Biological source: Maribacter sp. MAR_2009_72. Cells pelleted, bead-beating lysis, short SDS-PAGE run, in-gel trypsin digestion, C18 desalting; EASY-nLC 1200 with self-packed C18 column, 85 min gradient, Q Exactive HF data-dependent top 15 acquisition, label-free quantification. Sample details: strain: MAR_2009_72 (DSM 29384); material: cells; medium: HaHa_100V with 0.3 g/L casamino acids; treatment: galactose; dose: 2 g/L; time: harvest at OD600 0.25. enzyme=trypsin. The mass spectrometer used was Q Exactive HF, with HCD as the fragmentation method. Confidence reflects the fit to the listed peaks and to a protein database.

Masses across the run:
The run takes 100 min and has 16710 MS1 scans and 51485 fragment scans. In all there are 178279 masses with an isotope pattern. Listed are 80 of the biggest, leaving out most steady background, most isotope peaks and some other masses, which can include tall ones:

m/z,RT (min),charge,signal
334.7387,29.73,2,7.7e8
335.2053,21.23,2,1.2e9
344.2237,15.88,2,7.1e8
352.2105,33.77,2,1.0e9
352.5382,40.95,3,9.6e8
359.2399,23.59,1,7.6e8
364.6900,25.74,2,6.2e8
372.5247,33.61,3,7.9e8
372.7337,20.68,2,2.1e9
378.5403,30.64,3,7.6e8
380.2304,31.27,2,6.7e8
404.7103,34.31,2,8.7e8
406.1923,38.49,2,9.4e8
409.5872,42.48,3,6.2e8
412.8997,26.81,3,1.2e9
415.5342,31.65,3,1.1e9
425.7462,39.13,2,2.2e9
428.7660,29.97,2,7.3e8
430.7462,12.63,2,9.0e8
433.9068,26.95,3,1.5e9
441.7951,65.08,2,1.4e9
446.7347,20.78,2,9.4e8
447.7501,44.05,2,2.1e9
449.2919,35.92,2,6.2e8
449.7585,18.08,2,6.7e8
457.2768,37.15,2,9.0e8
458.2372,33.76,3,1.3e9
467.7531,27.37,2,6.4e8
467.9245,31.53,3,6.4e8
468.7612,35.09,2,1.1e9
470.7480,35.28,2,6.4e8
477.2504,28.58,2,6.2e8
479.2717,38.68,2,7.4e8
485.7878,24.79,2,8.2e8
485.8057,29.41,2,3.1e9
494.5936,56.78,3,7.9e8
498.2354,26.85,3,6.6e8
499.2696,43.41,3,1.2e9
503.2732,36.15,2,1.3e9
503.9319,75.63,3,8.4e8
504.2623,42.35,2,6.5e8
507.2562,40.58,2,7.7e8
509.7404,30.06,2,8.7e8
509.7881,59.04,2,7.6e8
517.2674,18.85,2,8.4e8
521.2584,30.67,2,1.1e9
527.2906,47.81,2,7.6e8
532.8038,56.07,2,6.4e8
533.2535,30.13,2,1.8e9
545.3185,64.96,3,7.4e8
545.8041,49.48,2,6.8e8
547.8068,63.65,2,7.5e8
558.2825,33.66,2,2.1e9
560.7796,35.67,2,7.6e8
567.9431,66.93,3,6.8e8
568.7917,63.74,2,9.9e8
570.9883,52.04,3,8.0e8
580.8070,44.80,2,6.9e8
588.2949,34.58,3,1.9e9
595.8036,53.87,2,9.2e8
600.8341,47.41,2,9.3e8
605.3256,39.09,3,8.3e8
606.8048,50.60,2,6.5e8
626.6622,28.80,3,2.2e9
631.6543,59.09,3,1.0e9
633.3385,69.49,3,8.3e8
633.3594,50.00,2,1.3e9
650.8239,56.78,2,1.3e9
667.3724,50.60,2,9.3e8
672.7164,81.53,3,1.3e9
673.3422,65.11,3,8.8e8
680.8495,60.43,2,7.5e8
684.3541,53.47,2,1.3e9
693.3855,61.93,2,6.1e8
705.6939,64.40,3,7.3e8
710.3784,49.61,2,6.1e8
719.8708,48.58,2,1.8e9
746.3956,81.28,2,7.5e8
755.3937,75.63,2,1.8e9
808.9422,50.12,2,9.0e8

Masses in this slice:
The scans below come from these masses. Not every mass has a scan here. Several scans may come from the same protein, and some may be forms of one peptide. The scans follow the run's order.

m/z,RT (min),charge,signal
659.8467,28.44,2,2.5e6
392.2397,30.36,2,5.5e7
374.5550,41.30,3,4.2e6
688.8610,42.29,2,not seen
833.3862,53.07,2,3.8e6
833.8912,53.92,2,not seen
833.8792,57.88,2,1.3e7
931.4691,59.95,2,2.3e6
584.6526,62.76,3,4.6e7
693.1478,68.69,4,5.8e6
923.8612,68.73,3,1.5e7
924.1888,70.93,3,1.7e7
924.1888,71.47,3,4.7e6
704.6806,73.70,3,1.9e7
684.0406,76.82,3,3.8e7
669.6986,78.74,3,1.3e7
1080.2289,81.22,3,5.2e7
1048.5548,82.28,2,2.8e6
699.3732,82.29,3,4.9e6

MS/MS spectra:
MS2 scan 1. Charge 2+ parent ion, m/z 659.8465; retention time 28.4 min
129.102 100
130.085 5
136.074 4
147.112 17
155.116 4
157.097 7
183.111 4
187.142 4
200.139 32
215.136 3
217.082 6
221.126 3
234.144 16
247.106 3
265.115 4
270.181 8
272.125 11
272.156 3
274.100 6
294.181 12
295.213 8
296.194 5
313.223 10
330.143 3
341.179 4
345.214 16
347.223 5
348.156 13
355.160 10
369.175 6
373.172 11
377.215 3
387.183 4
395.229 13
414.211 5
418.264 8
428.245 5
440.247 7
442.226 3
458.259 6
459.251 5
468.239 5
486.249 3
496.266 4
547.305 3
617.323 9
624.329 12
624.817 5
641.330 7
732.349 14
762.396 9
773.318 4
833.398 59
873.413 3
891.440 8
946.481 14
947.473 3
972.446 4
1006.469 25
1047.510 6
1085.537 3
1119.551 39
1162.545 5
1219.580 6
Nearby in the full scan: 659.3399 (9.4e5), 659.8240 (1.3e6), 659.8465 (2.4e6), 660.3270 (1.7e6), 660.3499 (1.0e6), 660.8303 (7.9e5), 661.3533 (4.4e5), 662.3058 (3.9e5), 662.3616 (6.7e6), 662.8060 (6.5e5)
Putative IDs:
1. AKLDETNEALSK (prob. 0.99)
Explained peaks: 129.102 y1-H2O+, 130.085 y1-NH3+, 147.112 y1+, 183.111 b2-NH3+, 200.139 b2+, 234.144 y2+, 295.213 b3-H2O+, 296.194 b3-NH3+, 313.223 b3+, 347.223 y3+, 418.264 y4+, 428.245 b4+, 547.305 y5+, 624.329 y11++, 762.396 y7+, 891.440 y8+, 1006.469 y9+, 1085.537 b10+, 1119.551 y10+

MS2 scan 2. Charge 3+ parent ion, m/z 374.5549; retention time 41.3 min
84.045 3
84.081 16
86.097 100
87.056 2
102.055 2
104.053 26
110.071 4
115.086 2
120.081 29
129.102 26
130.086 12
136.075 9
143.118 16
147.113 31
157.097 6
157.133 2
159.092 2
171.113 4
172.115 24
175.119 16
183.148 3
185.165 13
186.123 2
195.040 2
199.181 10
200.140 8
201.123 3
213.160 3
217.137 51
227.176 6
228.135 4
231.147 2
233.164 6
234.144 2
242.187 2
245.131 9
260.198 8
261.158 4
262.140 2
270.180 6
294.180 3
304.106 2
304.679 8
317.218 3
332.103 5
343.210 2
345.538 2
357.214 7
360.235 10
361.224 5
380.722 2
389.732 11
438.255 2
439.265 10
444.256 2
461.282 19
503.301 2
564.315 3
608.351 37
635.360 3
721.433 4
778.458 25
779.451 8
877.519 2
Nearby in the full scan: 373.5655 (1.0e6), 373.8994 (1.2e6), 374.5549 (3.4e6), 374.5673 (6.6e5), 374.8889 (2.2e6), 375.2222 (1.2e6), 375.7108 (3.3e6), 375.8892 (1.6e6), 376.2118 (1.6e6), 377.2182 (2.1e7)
Putative IDs:
1. MIVGIFTGKR (prob. 0.99)
Explained peaks: 84.081 imm K-NH3, 86.097 imm L/I, 104.053 imm M, 120.081 imm F, 129.102 int. VG-CO, 143.118 int. GI-CO, 157.097 int. VG, 171.113 int. GI, 175.119 y1+, 185.165 int. IV-CO, 186.123 int. GK, 213.160 int. IV, 217.137 a2+, 231.147 y4++, 233.164 int. IF-CO, 245.131 b2+, 261.158 int. IF, 270.180 int. IVG, 304.679 y5++, 343.210 y3-NH3+, 360.235 y3+, 361.224 y6++, 380.722 y7-H2O++, 389.732 y7++, 439.265 y8++, 444.256 y4-NH3+, 461.282 y4+, 608.351 y5+, 721.433 y6+, 778.458 y7+, 877.519 y8+

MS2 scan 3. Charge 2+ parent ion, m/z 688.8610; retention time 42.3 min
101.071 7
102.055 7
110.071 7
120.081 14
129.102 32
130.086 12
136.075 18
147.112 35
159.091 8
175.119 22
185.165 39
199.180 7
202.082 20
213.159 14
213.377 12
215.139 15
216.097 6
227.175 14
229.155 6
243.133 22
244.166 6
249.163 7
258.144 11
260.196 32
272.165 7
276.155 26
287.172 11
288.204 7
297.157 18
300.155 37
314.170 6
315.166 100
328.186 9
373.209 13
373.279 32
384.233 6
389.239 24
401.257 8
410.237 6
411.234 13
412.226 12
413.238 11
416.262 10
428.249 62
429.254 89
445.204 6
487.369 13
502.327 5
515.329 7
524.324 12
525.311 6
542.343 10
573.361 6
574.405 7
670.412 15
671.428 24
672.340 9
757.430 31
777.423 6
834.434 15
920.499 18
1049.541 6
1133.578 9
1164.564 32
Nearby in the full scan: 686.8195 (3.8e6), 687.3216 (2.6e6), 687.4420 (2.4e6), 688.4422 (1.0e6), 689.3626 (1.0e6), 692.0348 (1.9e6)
Putative IDs:
1. IVDEYGNAVQLR (prob. 0.99)
Explained peaks: 101.071 imm Q, 102.055 imm E, 136.075 imm Y, 175.119 y1+, 185.165 a2+, 213.159 b2+, 288.204 y2+, 328.186 b3+, 416.262 y3+, 515.329 y4+, 757.430 y7+, 920.499 y8+, 1049.541 y9+, 1164.564 y10+

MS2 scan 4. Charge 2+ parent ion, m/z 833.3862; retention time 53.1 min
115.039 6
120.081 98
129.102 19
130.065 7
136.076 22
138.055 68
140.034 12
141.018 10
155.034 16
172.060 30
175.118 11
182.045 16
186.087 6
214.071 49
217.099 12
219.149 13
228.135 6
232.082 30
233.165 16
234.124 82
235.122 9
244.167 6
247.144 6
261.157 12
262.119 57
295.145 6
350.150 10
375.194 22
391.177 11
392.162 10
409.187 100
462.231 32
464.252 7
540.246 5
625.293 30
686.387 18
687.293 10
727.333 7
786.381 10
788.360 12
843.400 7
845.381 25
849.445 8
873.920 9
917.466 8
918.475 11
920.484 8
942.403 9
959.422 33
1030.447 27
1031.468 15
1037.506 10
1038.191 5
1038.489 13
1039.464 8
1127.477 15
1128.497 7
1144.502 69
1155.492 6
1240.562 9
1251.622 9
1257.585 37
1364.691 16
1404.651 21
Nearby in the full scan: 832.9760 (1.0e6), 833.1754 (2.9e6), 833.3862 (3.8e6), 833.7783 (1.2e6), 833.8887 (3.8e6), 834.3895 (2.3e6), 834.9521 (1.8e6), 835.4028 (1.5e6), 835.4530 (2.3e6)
Putative IDs:
1. NFFINANGYYSGGNK (prob. 0.99)
Explained peaks: 120.081 imm F, 129.102 y1-H2O+, 136.076 imm Y, 186.087 int. NA, 228.135 int. IN, 234.124 a2+, 261.157 y2+, 262.119 b2+, 295.145 int. FF, 391.177 b3-H2O+, 392.162 b3-NH3+, 409.187 b3+, 462.231 y5+, 625.293 y6+, 788.360 y7+, 845.381 y8+, 942.403 y9-NH3+, 959.422 y9+, 1127.477 y11-NH3+, 1144.502 y11+, 1240.562 y12-NH3+, 1257.585 y12+, 1404.651 y13+

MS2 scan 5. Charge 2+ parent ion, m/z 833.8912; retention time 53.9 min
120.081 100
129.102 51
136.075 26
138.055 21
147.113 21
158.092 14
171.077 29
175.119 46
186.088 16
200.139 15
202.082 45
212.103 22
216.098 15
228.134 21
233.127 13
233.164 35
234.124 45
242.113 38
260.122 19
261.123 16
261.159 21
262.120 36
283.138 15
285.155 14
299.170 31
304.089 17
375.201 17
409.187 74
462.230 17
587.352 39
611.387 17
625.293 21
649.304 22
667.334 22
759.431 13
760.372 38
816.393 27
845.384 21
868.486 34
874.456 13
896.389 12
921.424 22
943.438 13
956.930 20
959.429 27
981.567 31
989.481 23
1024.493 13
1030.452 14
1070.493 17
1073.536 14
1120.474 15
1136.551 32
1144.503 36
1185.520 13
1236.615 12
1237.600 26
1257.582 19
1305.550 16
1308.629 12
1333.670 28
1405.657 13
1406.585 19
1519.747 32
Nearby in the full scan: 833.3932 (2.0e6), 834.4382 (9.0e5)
Putative IDs:
1. NFFINANGYYSGGNK selected as M+1 (prob. 0.99)
Explained peaks: 120.081 imm F, 129.102 y1-H2O+, 136.075 imm Y, 147.113 y1+, 202.082 int. SGG, 234.124 a2+, 261.159 y2+, 262.120 b2+, 299.170 int. INA, 375.201 y4+, 409.187 b3+, 462.230 y5+, 625.293 y6+, 845.384 y8+, 959.429 y9+, 1030.452 y10+, 1144.503 y11+, 1257.582 y12+

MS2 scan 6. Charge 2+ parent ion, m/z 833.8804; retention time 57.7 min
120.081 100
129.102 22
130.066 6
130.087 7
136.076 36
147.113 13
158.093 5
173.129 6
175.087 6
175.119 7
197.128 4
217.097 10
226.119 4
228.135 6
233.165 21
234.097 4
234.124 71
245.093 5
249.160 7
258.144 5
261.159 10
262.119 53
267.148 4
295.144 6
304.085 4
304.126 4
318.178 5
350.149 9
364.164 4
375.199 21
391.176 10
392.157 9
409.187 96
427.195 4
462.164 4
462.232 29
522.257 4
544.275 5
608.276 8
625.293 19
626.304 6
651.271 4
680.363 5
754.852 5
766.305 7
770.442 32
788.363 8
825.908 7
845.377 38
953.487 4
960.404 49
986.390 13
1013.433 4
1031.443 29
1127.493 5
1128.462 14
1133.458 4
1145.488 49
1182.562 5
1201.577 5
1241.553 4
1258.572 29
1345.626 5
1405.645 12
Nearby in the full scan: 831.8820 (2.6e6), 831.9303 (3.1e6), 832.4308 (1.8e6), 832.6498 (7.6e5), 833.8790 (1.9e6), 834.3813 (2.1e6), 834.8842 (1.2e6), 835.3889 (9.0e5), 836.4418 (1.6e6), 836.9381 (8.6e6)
Compared with scan 4, the neutral mass is about 0.99 Da heavier. The peaks in common include that scan's b2+, b3+, y2+, y5+, y6+, y7+ and y8+. Shifted by that mass: that scan's y9+ to 960.404, y11+ to 1145.488, y12+ to 1258.572, y13+ to 1405.645.
Putative IDs:
1. NFFINAN(+0.98)GYYSGGNK (prob. 0.99)
Explained peaks: 120.081 imm F, 129.102 y1-H2O+, 130.087 y1-NH3+, 136.076 imm Y, 147.113 y1+, 228.135 int. IN, 234.124 a2+, 245.093 b2-NH3+, 261.159 y2+, 262.119 b2+, 267.148 int. FF-CO, 295.144 int. FF, 318.178 y3+, 375.199 y4+, 391.176 b3-H2O+, 392.157 b3-NH3+, 409.187 b3+, 462.232 y5+, 608.276 y6-NH3+, 625.293 y6+, 788.363 y7+, 845.377 y8+, 960.404 y9+, 1013.433 y10-H2O+, 1031.443 y10+, 1128.462 y11-NH3+, 1145.488 y11+, 1241.553 y12-NH3+, 1258.572 y12+, 1405.645 y13+

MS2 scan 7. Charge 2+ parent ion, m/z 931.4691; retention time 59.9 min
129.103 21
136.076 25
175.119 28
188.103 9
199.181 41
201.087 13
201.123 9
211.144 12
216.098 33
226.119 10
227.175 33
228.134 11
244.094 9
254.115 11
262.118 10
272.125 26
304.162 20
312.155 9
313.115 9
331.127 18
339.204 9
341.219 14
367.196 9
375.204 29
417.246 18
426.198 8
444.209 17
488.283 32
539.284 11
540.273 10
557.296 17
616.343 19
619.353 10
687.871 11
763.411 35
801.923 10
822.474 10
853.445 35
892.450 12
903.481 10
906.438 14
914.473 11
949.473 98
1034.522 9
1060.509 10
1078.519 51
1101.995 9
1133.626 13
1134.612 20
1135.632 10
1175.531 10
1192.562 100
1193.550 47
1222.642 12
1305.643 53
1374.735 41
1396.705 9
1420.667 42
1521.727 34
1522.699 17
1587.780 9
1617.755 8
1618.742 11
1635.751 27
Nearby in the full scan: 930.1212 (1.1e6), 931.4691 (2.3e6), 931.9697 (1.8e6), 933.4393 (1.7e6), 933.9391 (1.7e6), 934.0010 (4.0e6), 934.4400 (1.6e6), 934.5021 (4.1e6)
Putative IDs:
1. ILNTDLNEGEFQALER (prob. 0.99)
Explained peaks: 175.119 y1+, 188.103 int. NT-CO, 199.181 a2+, 216.098 int. NT, 227.175 b2+, 228.134 int. LN, 244.094 int. NE, 304.162 y2+, 313.115 int. NTD-H2O, 331.127 int. NTD, 341.219 b3+, 417.246 y3+, 444.209 int. LNTD, 488.283 y4+, 539.284 b5-H2O+, 540.273 b5-NH3+, 557.296 b5+, 616.343 y5+, 763.411 y6+, 892.450 y7+, 949.473 y8+, 1060.509 y9-H2O+, 1078.519 y9+, 1175.531 y10-NH3+, 1192.562 y10+, 1305.643 y11+, 1420.667 y12+, 1521.727 y13+, 1617.755 y14-H2O+, 1618.742 y14-NH3+, 1635.751 y14+

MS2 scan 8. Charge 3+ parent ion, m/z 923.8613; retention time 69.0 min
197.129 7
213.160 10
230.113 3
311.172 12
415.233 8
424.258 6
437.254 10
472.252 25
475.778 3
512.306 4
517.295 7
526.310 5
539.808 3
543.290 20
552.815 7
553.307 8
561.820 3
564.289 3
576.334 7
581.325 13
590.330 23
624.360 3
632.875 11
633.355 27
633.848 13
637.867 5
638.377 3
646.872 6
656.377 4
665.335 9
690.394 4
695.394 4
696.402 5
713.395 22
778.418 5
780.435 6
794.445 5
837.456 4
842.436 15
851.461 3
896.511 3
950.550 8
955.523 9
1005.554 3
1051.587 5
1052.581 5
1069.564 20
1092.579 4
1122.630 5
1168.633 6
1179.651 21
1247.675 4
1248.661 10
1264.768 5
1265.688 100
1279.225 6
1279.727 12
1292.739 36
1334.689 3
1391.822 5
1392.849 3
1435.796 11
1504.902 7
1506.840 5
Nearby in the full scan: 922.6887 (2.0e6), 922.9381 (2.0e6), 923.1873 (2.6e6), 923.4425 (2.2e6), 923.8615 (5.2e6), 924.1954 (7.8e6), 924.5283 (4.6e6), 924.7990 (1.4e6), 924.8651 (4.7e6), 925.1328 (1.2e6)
Putative IDs:
1. VIPPNKPVFGLTAGLPVNLEGLAGPNGK (prob. 0.99)
Explained peaks: 197.129 int. PV, 213.160 b2+, 230.113 int. TAG, 311.172 int. PVN, 415.233 y4+, 424.258 int. LPVN, 437.254 int. PPNK, 472.252 y5+, 543.290 y6+, 633.355 y13++, 656.377 y7+, 696.402 b14++, 713.395 y8+, 842.436 y9+, 955.523 y10+, 1052.581 y22-NH3++, 1069.564 y11+, 1168.633 y12+, 1247.675 y13-H2O+, 1248.661 y13-NH3+, 1265.688 y13+, 1279.225 y26++, 1279.727 y26++ isotope, 1391.822 b14+, 1435.796 y15+, 1504.902 b15+, 1506.840 y16+

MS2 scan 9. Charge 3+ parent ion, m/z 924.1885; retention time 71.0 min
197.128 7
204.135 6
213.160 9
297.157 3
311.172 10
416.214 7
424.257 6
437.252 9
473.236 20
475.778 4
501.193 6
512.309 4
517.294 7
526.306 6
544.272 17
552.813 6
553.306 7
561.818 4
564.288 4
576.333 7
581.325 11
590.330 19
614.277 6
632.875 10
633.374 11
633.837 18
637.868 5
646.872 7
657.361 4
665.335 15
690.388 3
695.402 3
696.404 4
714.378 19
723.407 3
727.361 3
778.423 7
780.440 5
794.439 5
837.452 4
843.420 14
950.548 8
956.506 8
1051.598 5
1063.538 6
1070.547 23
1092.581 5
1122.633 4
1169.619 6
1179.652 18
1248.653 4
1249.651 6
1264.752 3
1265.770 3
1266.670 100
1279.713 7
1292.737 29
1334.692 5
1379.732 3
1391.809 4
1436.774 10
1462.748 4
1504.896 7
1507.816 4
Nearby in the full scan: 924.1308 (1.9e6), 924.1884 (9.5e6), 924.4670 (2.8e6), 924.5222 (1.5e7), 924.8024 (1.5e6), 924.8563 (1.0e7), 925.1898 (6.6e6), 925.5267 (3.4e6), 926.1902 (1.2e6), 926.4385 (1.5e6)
Against scan 8, this peptide measures about 0.98 Da heavier. The peaks in common include that scan's b2+, b14+, b14++ and b15+. Shifted by that mass: that scan's y4+ to 416.214, y5+ to 473.236, y6+ to 544.272, y7+ to 657.361, y8+ to 714.378.
Putative IDs:
1. VIPPNKPVFGLTAGLPVNLEGLAGPN(+0.98)GK (prob. 0.95)
Explained peaks: 197.128 int. PV, 204.135 y2+, 213.160 b2+, 311.172 int. PVN, 416.214 y4+, 424.257 int. LPVN, 437.252 int. PPNK, 473.236 y5+, 544.272 y6+, 633.374 int. PPNKPV, 633.837 y13++, 657.361 y7+, 690.388 y14++, 696.404 b14++, 714.378 y8+, 843.420 y9+, 956.506 y10+, 1070.547 y11+, 1169.619 y12+, 1248.653 y13-H2O+, 1249.651 y13-NH3+, 1266.670 y13+, 1279.713 y26++, 1391.809 b14+, 1436.774 y15+, 1504.896 b15+, 1507.816 y16+

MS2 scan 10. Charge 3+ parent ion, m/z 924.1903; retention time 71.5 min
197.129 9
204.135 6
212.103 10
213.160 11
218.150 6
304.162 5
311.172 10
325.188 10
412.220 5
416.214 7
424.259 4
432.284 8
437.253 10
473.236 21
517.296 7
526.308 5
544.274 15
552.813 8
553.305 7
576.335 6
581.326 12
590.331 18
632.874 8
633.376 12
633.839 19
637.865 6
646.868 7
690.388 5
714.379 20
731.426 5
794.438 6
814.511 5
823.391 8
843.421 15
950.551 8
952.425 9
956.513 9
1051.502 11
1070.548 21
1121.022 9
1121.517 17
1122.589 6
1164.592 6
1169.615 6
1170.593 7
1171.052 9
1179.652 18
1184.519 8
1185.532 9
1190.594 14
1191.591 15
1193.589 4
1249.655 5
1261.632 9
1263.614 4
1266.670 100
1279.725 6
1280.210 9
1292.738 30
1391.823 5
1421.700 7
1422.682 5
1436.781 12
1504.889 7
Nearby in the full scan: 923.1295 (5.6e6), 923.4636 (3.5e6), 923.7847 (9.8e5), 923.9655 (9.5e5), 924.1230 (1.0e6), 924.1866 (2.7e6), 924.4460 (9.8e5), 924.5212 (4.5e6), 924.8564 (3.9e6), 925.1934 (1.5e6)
The same precursor as scan 9. Shared peaks include scan 9's y9+, y10+, y11+, y12+, y13+, y13++, y14++ and y15+.
Putative IDs:
1. VIPPNKPVFGLTAGLPVNLEGLAGPN(+0.98)GK (prob. 0.85)
2. none of these (prob. 0.15)
Explained peaks: 197.129 int. PV, 204.135 y2+, 212.103 int. PN, 213.160 b2+, 311.172 int. PVN, 416.214 y4+, 424.259 int. LPVN, 437.253 int. PPNK, 473.236 y5+, 544.274 y6+, 633.376 int. PPNKPV, 633.839 y13++, 690.388 y14++, 714.379 y8+, 843.421 y9+, 956.513 y10+, 1070.548 y11+, 1169.615 y12+, 1266.670 y13+, 1436.781 y15+, 1504.889 b15+

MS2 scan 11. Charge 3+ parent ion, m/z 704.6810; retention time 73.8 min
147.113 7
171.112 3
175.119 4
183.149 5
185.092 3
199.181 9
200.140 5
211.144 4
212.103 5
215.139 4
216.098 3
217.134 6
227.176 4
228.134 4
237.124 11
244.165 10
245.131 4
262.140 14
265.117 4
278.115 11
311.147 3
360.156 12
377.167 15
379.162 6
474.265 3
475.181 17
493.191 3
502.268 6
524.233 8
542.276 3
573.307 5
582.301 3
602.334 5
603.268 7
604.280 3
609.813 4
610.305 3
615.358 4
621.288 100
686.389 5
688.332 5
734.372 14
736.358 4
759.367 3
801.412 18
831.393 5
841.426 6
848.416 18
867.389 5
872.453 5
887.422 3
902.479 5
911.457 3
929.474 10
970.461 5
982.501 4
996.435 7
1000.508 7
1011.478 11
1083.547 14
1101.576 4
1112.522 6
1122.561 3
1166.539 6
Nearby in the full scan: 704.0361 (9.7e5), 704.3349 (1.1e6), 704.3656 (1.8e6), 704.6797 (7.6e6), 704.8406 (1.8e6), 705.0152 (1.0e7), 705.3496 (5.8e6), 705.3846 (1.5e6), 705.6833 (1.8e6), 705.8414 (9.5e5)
Putative IDs:
1. IKEDAEDIVQESFVDAFR selected as M+1 (prob. 0.60)
2. none of these (prob. 0.40)
Explained peaks: 175.119 y1+, 841.426 y7+, 970.461 y8+

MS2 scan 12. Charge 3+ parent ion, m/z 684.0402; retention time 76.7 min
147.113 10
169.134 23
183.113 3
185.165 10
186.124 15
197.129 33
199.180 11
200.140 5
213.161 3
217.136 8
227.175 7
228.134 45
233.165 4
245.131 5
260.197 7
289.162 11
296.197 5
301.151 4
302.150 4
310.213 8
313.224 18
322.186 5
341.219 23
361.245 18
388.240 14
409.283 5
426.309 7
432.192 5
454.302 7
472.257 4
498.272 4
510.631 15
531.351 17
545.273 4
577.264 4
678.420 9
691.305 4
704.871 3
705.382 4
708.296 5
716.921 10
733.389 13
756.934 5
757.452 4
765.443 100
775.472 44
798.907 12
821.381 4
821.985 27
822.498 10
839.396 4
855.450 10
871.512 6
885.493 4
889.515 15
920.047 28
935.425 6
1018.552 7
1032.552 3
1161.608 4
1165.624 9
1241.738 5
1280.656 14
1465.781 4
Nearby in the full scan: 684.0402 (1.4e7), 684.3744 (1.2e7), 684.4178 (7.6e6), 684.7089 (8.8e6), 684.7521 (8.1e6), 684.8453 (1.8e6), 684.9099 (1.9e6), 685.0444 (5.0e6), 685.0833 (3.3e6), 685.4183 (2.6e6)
Putative IDs:
1. GGLILMGKDFENPFGITLK (prob. 0.99)
Explained peaks: 147.113 y1+, 186.124 int. GK, 199.180 int. LI-CO, 200.140 a3+, 217.136 int. LM-CO, 227.175 int. LI, 228.134 b3+, 245.131 int. LM, 260.197 y2+, 301.151 int. GKD, 302.150 int. PFG, 313.224 a4+, 341.219 b4+, 361.245 y3+, 388.240 y7++, 426.309 a5+, 432.192 int. MGKD, 454.302 b5+, 531.351 y5+, 678.420 y6+, 704.871 y12++, 733.389 y13++, 775.472 y7+, 798.907 y14++, 855.450 y15++, 871.512 y8-H2O+, 885.493 b9+, 889.515 y8+, 1018.552 y9+, 1032.552 b10+, 1161.608 b11+, 1165.624 y10+, 1280.656 y11+, 1465.781 y13+

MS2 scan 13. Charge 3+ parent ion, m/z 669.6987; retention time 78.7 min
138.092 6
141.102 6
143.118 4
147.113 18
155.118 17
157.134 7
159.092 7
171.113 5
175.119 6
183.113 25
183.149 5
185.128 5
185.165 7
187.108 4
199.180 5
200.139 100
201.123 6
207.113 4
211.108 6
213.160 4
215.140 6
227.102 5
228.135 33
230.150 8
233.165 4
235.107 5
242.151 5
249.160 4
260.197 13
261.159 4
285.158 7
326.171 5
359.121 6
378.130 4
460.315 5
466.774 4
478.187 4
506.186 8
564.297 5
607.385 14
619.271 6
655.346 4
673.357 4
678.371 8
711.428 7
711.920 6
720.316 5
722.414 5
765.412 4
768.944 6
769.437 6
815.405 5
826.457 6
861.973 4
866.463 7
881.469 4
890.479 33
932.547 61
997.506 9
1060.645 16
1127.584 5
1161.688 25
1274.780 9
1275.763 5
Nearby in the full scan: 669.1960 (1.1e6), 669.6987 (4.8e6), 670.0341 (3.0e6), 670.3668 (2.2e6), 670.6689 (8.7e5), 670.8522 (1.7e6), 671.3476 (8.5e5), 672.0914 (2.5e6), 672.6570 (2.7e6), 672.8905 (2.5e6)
Putative IDs:
1. NLGADDFLTKPLDFSLLK (prob. 0.99)
Explained peaks: 143.118 int. LG-CO, 147.113 y1+, 171.113 int. LG, 183.113 int. SL-H2O, 200.139 a2+, 201.123 int. SL, 207.113 int. FS-CO, 211.108 b2-NH3+, 215.140 int. LT, 228.135 b2+, 230.150 int. TK, 233.165 int. FL-CO, 235.107 int. FS, 242.151 int. LGA, 260.197 y2+, 261.159 int. FL, 285.158 b3+, 326.171 int. PLD, 359.121 int. GADD, 378.130 int. DDF, 460.315 y4+, 466.774 y8++, 607.385 y5+, 673.357 int. PLDFSL, 711.428 y12++, 722.414 y6+, 768.944 y13++, 826.457 y14++, 861.973 y15++, 881.469 y16-H2O++, 890.479 y16++, 932.547 y8+, 1060.645 y9+, 1161.688 y10+, 1274.780 y11+

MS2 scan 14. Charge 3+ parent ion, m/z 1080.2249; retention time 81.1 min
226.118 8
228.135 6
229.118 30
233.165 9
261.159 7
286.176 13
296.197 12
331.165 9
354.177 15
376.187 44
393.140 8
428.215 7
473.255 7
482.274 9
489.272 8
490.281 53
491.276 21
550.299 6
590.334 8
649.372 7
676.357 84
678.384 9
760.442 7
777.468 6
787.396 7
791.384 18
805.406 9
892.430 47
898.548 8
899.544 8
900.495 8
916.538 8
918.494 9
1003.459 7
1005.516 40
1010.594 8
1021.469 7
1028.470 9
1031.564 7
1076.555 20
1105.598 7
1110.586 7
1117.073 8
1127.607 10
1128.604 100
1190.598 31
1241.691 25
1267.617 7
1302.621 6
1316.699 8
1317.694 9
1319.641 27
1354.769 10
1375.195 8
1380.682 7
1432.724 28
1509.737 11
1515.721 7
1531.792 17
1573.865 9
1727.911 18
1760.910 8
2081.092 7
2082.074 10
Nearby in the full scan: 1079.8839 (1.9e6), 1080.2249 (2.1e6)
Putative IDs:
1. DIFINDYFKPQQPVVLENAITDWPAFR selected as M+2 (prob. 0.95)
Explained peaks: 226.118 int. PQ, 228.135 int. IN, 229.118 b2+, 233.165 int. IF-CO, 261.159 int. IF, 286.176 int. AIT, 296.197 int. PVV, 354.177 int. PQQ, 376.187 b3+, 393.140 int. NDY, 428.215 int. LENA, 473.255 y4-NH3+, 482.274 int. KPQQ, 489.272 b4+, 490.281 y4+, 550.299 int. PQQPV, 649.372 int. PQQPVV, 676.357 y5+, 791.384 y6+, 892.430 y7+, 1005.516 y8+, 1028.470 b8+, 1076.555 y9+, 1190.598 y10+, 1302.621 y11-NH3+, 1319.641 y11+, 1432.724 y12+, 1509.737 b12+, 1531.792 y13+, 1727.911 y15+, 2081.092 y18+

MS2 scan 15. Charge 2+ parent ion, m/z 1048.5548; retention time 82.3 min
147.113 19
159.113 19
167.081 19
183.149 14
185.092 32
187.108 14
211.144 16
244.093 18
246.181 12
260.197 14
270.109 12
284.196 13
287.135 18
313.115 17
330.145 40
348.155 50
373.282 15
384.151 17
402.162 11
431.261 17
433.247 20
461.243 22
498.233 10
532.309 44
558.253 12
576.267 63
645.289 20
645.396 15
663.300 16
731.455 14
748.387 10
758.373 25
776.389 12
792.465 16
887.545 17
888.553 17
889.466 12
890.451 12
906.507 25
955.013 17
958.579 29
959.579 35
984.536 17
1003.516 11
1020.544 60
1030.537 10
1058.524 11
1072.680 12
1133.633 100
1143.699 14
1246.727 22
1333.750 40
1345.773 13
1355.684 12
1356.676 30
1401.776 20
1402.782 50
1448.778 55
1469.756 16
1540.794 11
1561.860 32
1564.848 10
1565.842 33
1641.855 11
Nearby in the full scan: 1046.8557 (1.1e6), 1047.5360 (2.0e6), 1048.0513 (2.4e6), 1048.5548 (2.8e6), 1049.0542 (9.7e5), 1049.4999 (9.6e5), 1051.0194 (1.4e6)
Putative IDs:
1. SVPSYLDSILNNFITNAVK selected as M+1 (prob. 0.99)
Explained peaks: 147.113 y1+, 159.113 a2+, 187.108 b2+, 246.181 y2+, 287.135 int. TNA, 330.145 int. PSY-H2O, 348.155 int. PSY, 431.261 y4+, 461.243 int. PSYL, 532.309 y5+, 576.267 int. PSYLD, 645.396 y6+, 663.300 int. PSYLDS, 792.465 y7+, 906.507 y8+, 955.013 y17++, 1003.516 y9-NH3+, 1020.544 y9+, 1133.633 y10+, 1246.727 y11+, 1333.750 y12+, 1448.778 y13+, 1561.860 y14+

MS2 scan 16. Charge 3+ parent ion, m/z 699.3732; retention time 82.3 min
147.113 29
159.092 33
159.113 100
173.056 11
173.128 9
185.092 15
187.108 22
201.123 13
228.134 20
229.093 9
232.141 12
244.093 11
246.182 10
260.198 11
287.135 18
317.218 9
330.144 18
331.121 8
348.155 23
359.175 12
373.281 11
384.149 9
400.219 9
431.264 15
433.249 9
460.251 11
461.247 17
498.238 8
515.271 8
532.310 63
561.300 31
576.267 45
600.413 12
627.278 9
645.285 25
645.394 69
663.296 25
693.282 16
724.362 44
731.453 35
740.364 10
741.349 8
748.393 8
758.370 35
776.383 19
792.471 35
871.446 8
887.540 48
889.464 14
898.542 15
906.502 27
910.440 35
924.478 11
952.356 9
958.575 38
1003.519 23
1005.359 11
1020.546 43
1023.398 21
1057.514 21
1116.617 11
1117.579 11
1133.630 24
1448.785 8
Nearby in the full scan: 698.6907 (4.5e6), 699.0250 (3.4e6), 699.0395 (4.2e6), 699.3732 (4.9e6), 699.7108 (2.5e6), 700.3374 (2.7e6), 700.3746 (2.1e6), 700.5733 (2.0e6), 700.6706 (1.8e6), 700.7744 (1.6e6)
Putative IDs:
1. SVPSYLDSILNNFITNAVK selected as M+1 (prob. 0.99)
Explained peaks: 147.113 y1+, 159.113 y3++, 187.108 b2+, 246.182 y2+, 287.135 int. TNA, 317.218 y3+, 330.144 int. PSY-H2O, 348.155 int. PSY, 400.219 int. ITNA, 431.264 y4+, 532.310 y5+, 576.267 int. PSYLD, 645.394 y6+, 663.296 int. PSYLDS, 792.471 y7+, 906.502 y8+, 1003.519 y9-NH3+, 1020.546 y9+, 1116.617 y10-NH3+, 1133.630 y10+, 1448.785 y13+

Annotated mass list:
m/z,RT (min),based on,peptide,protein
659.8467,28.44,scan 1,AKLDETNEALSK,-
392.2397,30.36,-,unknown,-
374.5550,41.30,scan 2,MIVGIFTGKR,-
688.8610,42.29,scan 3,IVDEYGNAVQLR,-
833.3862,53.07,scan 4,NFFINANGYYSGGNK,-
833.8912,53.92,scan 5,NFFINANGYYSGGNK selected as M+1,-
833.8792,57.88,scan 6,NFFINAN(+0.98)GYYSGGNK,-
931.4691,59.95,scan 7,ILNTDLNEGEFQALER,-
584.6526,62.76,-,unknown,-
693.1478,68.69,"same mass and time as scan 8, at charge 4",VIPPNKPVFGLTAGLPVNLEGLAGPNGK,-
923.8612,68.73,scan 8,VIPPNKPVFGLTAGLPVNLEGLAGPNGK,-
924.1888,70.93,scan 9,VIPPNKPVFGLTAGLPVNLEGLAGPN(+0.98)GK,-
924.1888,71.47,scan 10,VIPPNKPVFGLTAGLPVNLEGLAGPN(+0.98)GK,-
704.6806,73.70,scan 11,IKEDAEDIVQESFVDAFR selected as M+1 (uncertain),-
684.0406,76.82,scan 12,GGLILMGKDFENPFGITLK,-
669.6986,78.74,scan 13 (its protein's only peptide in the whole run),NLGADDFLTKPLDFSLLK,Response regulator receiver domain-containing protein (A0ABY0U8M4) (rests on one peptide)
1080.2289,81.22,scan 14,DIFINDYFKPQQPVVLENAITDWPAFR selected as M+2,-
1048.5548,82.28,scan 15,SVPSYLDSILNNFITNAVK selected as M+1,-
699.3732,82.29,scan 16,SVPSYLDSILNNFITNAVK selected as M+1,-